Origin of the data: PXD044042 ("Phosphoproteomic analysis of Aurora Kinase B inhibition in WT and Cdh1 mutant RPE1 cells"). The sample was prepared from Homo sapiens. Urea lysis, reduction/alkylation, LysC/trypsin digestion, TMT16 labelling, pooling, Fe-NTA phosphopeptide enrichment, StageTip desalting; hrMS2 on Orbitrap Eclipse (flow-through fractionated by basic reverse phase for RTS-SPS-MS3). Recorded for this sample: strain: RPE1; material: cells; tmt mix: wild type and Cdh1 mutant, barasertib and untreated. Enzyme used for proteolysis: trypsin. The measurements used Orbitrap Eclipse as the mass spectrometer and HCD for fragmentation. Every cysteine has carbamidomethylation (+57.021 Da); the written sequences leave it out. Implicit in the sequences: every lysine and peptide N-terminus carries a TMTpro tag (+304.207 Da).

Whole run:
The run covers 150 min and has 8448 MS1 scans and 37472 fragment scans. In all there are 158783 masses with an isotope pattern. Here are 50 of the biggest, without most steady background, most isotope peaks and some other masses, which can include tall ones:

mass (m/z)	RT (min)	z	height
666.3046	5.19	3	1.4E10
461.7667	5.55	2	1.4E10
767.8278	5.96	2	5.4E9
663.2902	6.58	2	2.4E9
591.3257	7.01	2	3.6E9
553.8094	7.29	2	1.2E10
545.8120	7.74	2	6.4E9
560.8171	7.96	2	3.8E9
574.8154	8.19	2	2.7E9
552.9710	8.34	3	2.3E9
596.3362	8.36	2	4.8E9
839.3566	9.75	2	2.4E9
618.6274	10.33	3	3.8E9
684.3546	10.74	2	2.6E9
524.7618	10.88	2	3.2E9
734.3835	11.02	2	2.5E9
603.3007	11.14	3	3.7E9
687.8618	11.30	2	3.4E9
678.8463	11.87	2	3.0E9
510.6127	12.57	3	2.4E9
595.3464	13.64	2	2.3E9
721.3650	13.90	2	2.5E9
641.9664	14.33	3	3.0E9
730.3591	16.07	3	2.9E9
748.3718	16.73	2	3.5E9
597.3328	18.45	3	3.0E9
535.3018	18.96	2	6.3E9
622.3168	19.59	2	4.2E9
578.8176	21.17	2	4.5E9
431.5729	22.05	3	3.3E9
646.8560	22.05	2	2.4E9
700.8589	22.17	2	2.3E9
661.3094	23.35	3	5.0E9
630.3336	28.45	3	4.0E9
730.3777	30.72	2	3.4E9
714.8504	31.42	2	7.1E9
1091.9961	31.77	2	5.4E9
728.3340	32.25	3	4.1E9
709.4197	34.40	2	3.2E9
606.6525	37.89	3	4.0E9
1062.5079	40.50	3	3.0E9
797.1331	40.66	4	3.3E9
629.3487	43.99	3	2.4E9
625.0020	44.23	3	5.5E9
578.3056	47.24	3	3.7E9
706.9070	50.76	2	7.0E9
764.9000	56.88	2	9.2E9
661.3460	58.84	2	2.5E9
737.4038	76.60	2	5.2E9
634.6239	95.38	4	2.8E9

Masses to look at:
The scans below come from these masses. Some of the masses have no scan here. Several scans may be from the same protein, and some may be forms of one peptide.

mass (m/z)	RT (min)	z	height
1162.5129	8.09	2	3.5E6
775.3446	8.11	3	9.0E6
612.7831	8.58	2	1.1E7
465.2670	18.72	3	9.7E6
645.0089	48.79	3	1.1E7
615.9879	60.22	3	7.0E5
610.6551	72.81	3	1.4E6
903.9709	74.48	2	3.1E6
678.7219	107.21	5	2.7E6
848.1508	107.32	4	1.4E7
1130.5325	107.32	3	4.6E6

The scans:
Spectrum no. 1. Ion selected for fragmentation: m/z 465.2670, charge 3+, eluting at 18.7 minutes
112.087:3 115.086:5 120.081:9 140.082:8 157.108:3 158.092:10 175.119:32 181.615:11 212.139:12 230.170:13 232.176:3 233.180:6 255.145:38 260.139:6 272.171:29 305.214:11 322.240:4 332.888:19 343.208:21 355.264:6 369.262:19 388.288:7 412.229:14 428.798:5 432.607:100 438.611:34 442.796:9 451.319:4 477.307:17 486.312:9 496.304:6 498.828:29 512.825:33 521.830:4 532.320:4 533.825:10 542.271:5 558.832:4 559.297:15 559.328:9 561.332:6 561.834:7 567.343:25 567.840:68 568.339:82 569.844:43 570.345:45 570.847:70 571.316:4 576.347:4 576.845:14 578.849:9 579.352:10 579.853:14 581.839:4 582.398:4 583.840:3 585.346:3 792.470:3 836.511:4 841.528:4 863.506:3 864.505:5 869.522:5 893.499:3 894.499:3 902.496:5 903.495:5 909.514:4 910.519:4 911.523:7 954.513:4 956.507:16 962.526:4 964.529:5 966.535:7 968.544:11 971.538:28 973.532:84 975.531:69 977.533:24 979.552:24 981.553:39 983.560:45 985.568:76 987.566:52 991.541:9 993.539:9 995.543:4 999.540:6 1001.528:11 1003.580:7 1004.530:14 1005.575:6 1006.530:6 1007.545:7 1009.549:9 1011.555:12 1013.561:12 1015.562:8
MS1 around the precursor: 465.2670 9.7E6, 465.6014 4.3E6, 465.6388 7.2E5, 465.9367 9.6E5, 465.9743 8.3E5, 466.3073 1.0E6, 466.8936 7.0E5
Matched peaks: no ion series assigned
ID: unassigned

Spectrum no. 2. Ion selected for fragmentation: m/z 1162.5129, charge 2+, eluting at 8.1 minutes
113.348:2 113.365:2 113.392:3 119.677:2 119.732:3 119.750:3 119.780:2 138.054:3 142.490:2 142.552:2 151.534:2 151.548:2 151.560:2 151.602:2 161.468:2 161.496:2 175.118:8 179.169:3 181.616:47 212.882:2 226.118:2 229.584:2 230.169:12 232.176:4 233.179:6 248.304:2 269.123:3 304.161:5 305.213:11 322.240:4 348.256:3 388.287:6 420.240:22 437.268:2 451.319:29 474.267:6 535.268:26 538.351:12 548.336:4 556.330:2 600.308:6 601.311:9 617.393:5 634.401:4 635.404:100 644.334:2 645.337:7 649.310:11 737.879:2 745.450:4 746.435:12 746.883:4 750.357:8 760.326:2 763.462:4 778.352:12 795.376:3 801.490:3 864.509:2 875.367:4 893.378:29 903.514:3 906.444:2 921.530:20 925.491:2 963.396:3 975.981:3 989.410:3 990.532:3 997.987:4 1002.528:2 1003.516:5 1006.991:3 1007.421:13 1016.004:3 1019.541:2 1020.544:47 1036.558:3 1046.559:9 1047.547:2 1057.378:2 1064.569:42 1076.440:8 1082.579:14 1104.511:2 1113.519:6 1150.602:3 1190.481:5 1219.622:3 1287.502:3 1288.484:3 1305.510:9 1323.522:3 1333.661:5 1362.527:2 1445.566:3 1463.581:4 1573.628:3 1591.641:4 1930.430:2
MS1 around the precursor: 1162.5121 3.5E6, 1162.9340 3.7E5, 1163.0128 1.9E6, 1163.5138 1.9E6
Matched peaks:
  226.118 QP internal
  305.213 intact tag
  420.240 b1
  451.319 y1
  535.268 b2
  538.351 y2
  617.393 y3-H2O
  635.404 y3
  649.310 b3
  745.450 y4-H2O
  746.435 y4-NH3
  750.357 a4
  763.462 y4
  778.352 b4
  864.509 y5
  875.367 b5-H2O
  893.378 b5
  903.514 y6-H2O
  921.530 y6
  989.410 b6-H2O
  1007.421 b6
  1036.558 y7
  1076.440 b7-H3PO4
  1113.519 parent-H3PO4 2+
  1150.602 y8
  1190.481 b8-H3PO4
  1219.622 y9-H3PO4
  1305.510 b9-H3PO4
  1333.661 y10-H3PO4
  1362.527 b10-H3PO4
  1463.581 b11-H3PO4
  1591.641 b12-H3PO4
ID: DDNEDNS(+79.97)NDGTQPSK (confidence 99%)

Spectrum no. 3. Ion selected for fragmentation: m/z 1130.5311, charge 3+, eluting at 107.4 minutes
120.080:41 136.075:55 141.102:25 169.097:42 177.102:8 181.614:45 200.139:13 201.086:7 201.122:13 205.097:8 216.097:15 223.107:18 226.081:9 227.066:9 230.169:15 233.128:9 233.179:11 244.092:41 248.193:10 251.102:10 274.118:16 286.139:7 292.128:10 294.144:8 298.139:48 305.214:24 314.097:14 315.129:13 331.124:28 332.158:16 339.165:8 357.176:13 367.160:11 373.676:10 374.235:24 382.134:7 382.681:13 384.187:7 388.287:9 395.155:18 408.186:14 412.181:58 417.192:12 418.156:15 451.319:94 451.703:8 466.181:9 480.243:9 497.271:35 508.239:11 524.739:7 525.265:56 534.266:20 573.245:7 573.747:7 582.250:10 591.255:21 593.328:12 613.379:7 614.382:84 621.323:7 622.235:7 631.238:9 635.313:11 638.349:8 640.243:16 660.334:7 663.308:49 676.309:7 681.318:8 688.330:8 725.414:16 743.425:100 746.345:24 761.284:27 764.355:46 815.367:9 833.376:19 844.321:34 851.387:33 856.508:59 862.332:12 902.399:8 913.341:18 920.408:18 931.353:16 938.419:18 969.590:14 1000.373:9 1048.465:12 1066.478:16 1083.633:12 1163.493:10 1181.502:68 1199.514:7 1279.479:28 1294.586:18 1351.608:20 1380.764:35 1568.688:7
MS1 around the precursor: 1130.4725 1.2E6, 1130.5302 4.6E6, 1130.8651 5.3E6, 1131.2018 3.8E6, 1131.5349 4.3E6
Matched peaks:
  120.080 Imm-F
  136.075 Imm-Y
  141.102 PA-CO internal
  169.097 PA internal
  177.102 GF-CO internal
  201.086 AE internal
  205.097 GF internal
  216.097 SQ internal
  223.107 SY-CO internal
  244.092 QD internal
  251.102 SY internal
  274.118 GFS-H2O internal
  286.139 DLG internal
  292.128 GFS internal
  298.139 PAE internal
  305.214 intact tag
  315.129 AEN internal
  331.124 SQD internal
  332.158 YPA internal
  357.176 QDL internal
  412.181 PAEN internal
  418.156 SSQD internal
  451.319 y1
  525.265 PAENL internal
  534.266 b2-H3PO4
  614.382 y2
  638.349 PAENLI internal
  663.308 b3-H3PO4
  725.414 y3-H2O
  743.425 y3
  761.284 b3
  764.355 b4-H3PO4
  844.321 b4-H2O
  851.387 b5-H3PO4
  856.508 y4
  862.332 b4
  931.353 b5-H2O
  938.419 b6-H3PO4
  969.590 y5
  1066.478 b7-H3PO4
  1083.633 y6
  1181.502 b8-H3PO4
  1279.479 b8
  1294.586 b9-H3PO4
  1351.608 b10-H3PO4
  1380.764 y9
ID: S(+79.97)CETSSQDLGFSYYPAENLIEYK (confidence 99%)

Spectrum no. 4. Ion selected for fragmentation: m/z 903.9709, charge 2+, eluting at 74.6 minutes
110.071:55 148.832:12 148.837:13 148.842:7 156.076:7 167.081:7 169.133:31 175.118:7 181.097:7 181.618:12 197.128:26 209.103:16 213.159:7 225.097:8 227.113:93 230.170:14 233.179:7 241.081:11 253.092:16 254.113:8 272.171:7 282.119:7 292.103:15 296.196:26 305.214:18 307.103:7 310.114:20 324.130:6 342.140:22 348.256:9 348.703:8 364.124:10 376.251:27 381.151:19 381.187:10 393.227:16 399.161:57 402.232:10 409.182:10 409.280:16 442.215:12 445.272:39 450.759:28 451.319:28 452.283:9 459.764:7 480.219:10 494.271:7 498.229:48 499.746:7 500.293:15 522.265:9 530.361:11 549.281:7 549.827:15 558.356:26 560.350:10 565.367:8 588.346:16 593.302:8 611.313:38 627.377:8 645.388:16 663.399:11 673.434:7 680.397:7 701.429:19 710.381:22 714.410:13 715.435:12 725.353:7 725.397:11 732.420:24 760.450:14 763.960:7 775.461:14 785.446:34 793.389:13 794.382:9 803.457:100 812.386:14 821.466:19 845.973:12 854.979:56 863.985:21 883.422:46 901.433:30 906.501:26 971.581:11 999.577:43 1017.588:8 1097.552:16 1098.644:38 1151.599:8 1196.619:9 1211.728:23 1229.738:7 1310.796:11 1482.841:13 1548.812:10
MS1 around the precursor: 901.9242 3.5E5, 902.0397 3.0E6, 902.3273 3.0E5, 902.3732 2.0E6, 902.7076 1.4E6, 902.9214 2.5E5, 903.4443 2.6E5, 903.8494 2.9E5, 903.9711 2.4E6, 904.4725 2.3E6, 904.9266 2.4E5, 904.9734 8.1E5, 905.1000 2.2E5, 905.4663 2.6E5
Matched peaks:
  110.071 Imm-H
  169.133 PV-CO internal
  197.128 PV internal
  209.103 y2-H2O
  213.159 VL internal
  225.097 DH-CO internal
  227.113 y2
  253.092 DH internal
  296.196 PVV internal
  305.214 intact tag
  310.114 GDH internal
  324.130 y3-H2O
  342.140 y3
  348.256 a1
  376.251 b1
  381.151 y4-H2O
  399.161 y4
  409.182 VGDH internal
  409.280 PVVL internal
  445.272 b2-H3PO4
  480.219 y5-H2O
  498.229 y5
  558.356 b3-H3PO4
  565.367 PVVLVG internal
  593.302 y6-H2O
  611.313 y6
  645.388 b4-H3PO4
  710.381 y7
  725.353 b4-H2O
  732.420 b5-H3PO4
  803.457 b6-H3PO4
  812.386 b5-H2O
  854.979 parent-H3PO4 2+
  883.422 b6-H2O
  901.433 b6
  906.501 y9
  999.577 b8-H3PO4
  1097.552 b8
  1098.644 b9-H3PO4
  1151.599 y12
  1196.619 b9
  1211.728 b10-H3PO4
  1310.796 b11-H3PO4
  1482.841 b13-H3PO4
ID: AS(+79.97)LSSAPVVLVGDHA (confidence 99%)

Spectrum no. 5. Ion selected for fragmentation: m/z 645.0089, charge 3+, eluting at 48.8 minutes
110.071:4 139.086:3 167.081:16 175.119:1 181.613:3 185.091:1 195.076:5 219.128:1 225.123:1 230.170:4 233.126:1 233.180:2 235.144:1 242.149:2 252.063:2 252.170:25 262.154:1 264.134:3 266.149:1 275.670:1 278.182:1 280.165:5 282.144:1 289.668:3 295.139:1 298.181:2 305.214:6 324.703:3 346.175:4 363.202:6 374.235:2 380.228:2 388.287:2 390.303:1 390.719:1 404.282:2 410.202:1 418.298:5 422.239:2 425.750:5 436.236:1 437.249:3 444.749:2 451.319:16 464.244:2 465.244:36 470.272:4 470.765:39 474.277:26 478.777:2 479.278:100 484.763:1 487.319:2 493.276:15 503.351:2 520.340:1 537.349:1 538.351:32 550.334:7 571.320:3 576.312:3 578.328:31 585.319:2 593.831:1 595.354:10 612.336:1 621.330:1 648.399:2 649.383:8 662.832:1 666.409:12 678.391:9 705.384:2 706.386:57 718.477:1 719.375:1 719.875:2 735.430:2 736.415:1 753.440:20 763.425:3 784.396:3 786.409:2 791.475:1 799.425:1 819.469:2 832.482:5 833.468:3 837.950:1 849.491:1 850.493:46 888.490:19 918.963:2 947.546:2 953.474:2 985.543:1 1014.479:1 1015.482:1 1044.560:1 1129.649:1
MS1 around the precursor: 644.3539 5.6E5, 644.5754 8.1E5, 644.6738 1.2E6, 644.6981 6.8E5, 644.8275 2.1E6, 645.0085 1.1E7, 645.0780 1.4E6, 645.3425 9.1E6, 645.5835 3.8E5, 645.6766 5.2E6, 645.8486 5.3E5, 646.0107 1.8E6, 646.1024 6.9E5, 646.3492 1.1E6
Matched peaks:
  167.081 PS-H2O internal
  185.091 PS internal
  242.149 LQ internal
  264.134 PPS-H2O internal
  282.144 PPS internal
  305.214 intact tag
  324.703 y3-H2O 2+
  410.202 PPSQ internal
  425.750 y5 2+
  437.249 a1
  451.319 y1
  465.244 b1
  474.277 y6 2+
  520.340 y2-H2O
  538.351 y2
  550.334 a2
  578.328 b2
  648.399 y3-H2O
  649.383 y3-NH3
  666.409 y3
  678.391 a3
  706.386 b3
  735.430 y4-H2O
  736.415 y4-NH3
  753.440 y4
  791.475 a4
  819.469 b4
  832.482 y5-H2O
  833.468 y5-NH3
  850.493 y5
  888.490 b5-H3PO4
  947.546 y6
  985.543 b6-H3PO4
  1129.649 y8-H3PO4
ID: CLQLS(+79.97)PPSQSK (confidence 99%)

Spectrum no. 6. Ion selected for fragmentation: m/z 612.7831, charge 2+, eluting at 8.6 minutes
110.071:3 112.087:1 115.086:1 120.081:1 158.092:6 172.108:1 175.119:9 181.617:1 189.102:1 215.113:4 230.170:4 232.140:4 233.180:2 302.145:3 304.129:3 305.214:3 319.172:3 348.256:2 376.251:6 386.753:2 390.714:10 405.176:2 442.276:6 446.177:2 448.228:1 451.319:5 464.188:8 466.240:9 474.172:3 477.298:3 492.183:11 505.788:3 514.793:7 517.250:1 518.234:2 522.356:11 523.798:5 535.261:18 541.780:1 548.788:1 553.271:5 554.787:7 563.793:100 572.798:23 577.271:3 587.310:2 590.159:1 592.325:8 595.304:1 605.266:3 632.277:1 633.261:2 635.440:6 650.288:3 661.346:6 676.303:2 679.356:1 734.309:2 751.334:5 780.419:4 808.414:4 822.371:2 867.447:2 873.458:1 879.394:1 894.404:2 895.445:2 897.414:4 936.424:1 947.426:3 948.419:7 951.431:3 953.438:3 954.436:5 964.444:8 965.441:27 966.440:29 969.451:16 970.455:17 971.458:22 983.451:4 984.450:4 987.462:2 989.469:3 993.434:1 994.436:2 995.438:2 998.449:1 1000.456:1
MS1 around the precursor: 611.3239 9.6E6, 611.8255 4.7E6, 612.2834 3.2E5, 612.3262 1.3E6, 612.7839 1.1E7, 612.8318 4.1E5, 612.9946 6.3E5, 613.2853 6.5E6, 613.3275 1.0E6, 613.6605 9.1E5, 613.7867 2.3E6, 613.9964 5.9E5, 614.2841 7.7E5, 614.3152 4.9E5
Matched peaks:
  112.087 Imm-R-NH3
  120.081 Imm-F
  158.092 y1-NH3
  175.119 y1
  215.113 y2-NH3
  232.140 y2
  302.145 y3-NH3
  305.214 intact tag
  319.172 y3
  348.256 a1
  376.251 b1
  448.228 y4-H2O
  466.240 y4
  477.298 b2
  535.261 y5-H3PO4
  563.793 parent-H3PO4 2+
  592.325 b3
  650.288 y6-H3PO4
  661.346 b4-H3PO4
  751.334 y7-H3PO4
  808.414 b5-H3PO4
  895.445 b6-H3PO4
ID: ATDS(+79.97)FSGR (confidence 99%)

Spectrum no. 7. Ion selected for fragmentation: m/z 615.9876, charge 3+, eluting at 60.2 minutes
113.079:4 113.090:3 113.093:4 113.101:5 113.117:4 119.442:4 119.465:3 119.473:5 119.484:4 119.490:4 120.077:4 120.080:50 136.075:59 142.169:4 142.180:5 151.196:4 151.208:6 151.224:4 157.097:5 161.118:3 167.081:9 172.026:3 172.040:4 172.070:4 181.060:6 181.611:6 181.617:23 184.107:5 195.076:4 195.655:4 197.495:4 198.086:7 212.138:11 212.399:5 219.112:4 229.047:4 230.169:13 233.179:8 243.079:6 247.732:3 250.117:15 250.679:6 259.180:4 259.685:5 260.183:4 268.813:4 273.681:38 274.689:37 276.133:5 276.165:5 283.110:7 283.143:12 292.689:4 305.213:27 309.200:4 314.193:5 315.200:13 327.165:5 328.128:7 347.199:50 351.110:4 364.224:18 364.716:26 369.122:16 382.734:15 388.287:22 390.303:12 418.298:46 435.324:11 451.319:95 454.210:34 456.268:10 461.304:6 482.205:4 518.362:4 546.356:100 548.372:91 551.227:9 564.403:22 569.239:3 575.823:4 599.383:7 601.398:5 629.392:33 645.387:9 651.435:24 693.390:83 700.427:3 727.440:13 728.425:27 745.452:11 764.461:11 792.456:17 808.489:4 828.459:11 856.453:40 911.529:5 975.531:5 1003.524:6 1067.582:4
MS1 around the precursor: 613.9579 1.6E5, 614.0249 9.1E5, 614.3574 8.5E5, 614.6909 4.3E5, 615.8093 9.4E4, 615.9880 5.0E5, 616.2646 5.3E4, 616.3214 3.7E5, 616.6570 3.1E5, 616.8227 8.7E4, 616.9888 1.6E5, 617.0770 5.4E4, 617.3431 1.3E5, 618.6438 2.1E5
Matched peaks:
  120.080 Imm-F
  136.075 Imm-Y
  274.689 y2 2+
  276.133 FQ internal
  305.213 intact tag
  309.200 y3-H3PO4 2+
  390.303 a1
  418.298 b1
  451.319 y1
  518.362 a2
  546.356 b2
  548.372 y2
  629.392 b3-CH4SO
  693.390 b3
  745.452 y4-H3PO4
  792.456 b4-CH4SO
  828.459 a4
  856.453 b4
  975.531 a5
  1003.524 b5
  1067.582 b6-CH4SO
ID: LQM(+15.99)YFQS(+79.97)PK (confidence 99%)

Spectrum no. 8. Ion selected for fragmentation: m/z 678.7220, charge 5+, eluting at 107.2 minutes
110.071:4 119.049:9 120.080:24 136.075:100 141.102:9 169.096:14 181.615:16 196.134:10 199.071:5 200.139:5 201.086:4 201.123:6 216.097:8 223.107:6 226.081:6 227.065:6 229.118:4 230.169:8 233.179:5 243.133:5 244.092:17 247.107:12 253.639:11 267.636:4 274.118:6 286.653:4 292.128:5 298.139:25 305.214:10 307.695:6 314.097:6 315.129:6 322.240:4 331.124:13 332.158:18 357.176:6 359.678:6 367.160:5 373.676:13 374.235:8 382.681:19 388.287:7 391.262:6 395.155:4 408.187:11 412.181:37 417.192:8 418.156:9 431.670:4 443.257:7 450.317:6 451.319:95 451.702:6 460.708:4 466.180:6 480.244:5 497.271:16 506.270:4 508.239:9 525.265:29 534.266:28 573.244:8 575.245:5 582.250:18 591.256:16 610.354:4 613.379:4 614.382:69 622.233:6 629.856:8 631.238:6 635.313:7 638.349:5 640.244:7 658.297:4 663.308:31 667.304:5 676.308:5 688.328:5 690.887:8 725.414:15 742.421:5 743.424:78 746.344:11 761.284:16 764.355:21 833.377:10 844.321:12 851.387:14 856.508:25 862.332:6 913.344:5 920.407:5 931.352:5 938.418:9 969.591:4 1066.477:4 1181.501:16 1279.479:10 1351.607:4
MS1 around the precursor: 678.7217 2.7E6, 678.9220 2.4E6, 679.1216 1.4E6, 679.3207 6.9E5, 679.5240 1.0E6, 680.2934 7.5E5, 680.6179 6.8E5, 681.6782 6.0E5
Same neutral mass as scan 3, at another charge and at about the same time. Shared peaks include that scan's b3, b4, b8, y1, y2, y3, y4 and y5.
Matched peaks:
  120.080 Imm-F
  136.075 Imm-Y
  141.102 PA-CO internal
  169.096 PA internal
  201.086 AE internal
  201.123 DL-CO internal
  216.097 SQ internal
  229.118 DL internal
  243.133 IE internal
  244.092 QD internal
  274.118 GFS-H2O internal
  292.128 GFS internal
  298.139 PAE internal
  305.214 intact tag
  307.695 y2 2+
  315.129 AEN internal
  331.124 SQD internal
  332.158 YPA internal
  357.176 QDL internal
  412.181 PAEN internal
  418.156 SSQD internal
  451.319 y1
  525.265 PAENL internal
  534.266 b2-H3PO4
  614.382 y2
  638.349 PAENLI internal
  663.308 b3-H3PO4
  690.887 y9 2+
  725.414 y3-H2O
  743.424 y3
  761.284 b3
  764.355 b4-H3PO4
  844.321 b4-H2O
  851.387 b5-H3PO4
  856.508 y4
  862.332 b4
  931.352 b5-H2O
  938.418 b6-H3PO4
  969.591 y5
  1066.477 b7-H3PO4
  1181.501 b8-H3PO4
  1279.479 b8
  1351.607 b10-H3PO4
ID: S(+79.97)CETSSQDLGFSYYPAENLIEYK (confidence 99%)

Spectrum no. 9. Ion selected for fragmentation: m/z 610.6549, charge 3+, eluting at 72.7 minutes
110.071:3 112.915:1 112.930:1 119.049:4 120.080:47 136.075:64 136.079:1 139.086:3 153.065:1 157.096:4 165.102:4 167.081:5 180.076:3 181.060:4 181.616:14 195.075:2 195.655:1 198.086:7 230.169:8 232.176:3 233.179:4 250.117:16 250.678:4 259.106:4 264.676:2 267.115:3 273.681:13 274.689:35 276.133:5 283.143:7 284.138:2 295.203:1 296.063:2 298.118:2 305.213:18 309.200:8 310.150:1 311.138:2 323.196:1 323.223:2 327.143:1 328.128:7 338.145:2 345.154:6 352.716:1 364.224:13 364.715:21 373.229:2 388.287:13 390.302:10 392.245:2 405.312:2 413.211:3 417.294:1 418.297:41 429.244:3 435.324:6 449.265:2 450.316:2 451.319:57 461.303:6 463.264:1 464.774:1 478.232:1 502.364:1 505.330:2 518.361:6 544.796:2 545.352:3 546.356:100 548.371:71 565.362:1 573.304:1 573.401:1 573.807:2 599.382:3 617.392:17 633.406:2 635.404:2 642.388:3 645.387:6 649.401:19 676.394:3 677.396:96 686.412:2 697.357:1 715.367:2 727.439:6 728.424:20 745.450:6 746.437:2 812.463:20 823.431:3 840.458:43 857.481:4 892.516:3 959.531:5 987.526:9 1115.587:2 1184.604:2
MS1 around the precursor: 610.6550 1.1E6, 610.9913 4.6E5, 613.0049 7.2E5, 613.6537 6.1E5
Against scan 7, this peptide measures about 16.00 Da lighter. Recurring here: that scan's b1, b2, y1, y2 and y2 2+. Moved by the same mass: that scan's b3 to 677.396, b4 to 840.458, b5 to 987.526.
Matched peaks:
  120.080 Imm-F
  136.075 Imm-Y
  274.689 y2 2+
  276.133 FQ internal
  283.143 YF-CO internal
  296.063 QS(+79.97) internal
  305.213 intact tag
  309.200 y3-H3PO4 2+
  311.138 YF internal
  373.229 y4-H3PO4 2+
  390.302 a1
  413.211 y4-H2O 2+
  418.297 b1
  451.319 y1
  518.361 a2
  546.356 b2
  548.371 y2
  617.392 y3-H3PO4
  649.401 a3
  677.396 b3
  697.357 y3-H2O
  715.367 y3
  745.450 y4-H3PO4
  812.463 a4
  823.431 b4-NH3
  840.458 b4
  892.516 y5-H3PO4
  959.531 a5
  987.526 b5
  1115.587 b6
  1184.604 b7-H3PO4
ID: LQMYFQS(+79.97)PK (confidence 99%)

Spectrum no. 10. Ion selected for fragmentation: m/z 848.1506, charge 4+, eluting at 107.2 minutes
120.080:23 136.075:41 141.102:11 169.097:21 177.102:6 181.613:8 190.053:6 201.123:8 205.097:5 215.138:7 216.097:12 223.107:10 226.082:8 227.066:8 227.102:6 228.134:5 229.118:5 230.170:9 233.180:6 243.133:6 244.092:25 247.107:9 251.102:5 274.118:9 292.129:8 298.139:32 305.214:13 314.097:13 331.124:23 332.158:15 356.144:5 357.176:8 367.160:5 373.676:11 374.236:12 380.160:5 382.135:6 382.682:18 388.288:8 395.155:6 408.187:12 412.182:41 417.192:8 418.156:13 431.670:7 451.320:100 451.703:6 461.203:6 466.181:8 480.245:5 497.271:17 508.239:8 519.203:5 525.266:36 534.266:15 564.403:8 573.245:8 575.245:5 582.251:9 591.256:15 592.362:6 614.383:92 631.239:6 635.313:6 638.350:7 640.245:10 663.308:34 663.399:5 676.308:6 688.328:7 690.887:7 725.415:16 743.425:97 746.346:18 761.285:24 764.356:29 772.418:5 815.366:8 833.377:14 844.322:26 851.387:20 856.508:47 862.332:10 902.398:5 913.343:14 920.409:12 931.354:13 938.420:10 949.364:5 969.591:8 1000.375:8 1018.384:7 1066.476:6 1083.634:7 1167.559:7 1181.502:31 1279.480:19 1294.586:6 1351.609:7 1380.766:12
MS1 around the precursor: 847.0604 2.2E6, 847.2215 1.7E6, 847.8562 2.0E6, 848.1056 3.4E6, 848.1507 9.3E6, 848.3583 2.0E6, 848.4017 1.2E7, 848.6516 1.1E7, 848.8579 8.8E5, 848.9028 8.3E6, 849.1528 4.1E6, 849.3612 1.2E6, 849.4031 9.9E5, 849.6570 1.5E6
The same neutral mass as scan 8, at another charge and at about the same time. The peaks in common include that scan's b4, b8, y1, y2, y3, y4, y5 and y9 2+.
Matched peaks:
  120.080 Imm-F
  136.075 Imm-Y
  141.102 PA-CO internal
  169.097 PA internal
  177.102 GF-CO internal
  201.123 DL-CO internal
  205.097 GF internal
  215.138 IE-CO internal
  216.097 SQ internal
  223.107 SY-CO internal
  228.134 NL internal
  229.118 DL internal
  243.133 IE internal
  244.092 QD internal
  251.102 SY internal
  274.118 GFS-H2O internal
  292.129 GFS internal
  298.139 PAE internal
  305.214 intact tag
  331.124 SQD internal
  332.158 YPA internal
  357.176 QDL internal
  412.182 PAEN internal
  418.156 SSQD internal
  451.320 y1
  461.203 YPAE internal
  525.266 PAENL internal
  534.266 b2-H3PO4
  614.383 y2
  638.350 PAENLI internal
  663.308 b3-H3PO4
  690.887 y9 2+
  725.415 y3-H2O
  743.425 y3
  761.285 b3
  764.356 b4-H3PO4
  772.418 y10 2+
  844.322 b4-H2O
  851.387 b5-H3PO4
  856.508 y4
  862.332 b4
  931.354 b5-H2O
  938.420 b6-H3PO4
  949.364 b5
  969.591 y5
  1018.384 b6-H2O
  1066.476 b7-H3PO4
  1083.634 y6
  1181.502 b8-H3PO4
  1279.480 b8
  1294.586 b9-H3PO4
  1351.609 b10-H3PO4
  1380.766 y9
ID: S(+79.97)CETSSQDLGFSYYPAENLIEYK (confidence 99%)

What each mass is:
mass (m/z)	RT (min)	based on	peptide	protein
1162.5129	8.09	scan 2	DDNEDNS(+79.97)NDGTQPSK	PHF10
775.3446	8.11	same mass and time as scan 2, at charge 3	DDNEDNS(+79.97)NDGTQPSK	PHF10
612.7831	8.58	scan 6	ATDS(+79.97)FSGR	MKNK2
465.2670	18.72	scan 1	not assigned	-
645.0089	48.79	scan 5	CLQLS(+79.97)PPSQSK	MKNK2
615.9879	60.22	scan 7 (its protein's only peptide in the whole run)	LQM(+15.99)YFQS(+79.97)PK	PARP14 (rests on one peptide)
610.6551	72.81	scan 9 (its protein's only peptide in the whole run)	LQMYFQS(+79.97)PK	PARP14 (rests on one peptide)
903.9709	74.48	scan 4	AS(+79.97)LSSAPVVLVGDHA	MKNK2
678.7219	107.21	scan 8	S(+79.97)CETSSQDLGFSYYPAENLIEYK	PHF10
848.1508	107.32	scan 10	S(+79.97)CETSSQDLGFSYYPAENLIEYK	PHF10
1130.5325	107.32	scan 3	S(+79.97)CETSSQDLGFSYYPAENLIEYK	PHF10

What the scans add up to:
- Scans 2, 3, 8 and 10: 2 peptides of PHD finger protein 10 (PHF10, Q8WUB8). These scans cover residues 30-44 and 56-78 of its 498 residues.
- Scans 4, 5 and 6: 3 peptides of MAP kinase-interacting serine/threonine-protein kinase 2 (MKNK2, Q9HBH9). These scans cover residues 71-78, 433-443 and 451-465 of its 465 residues.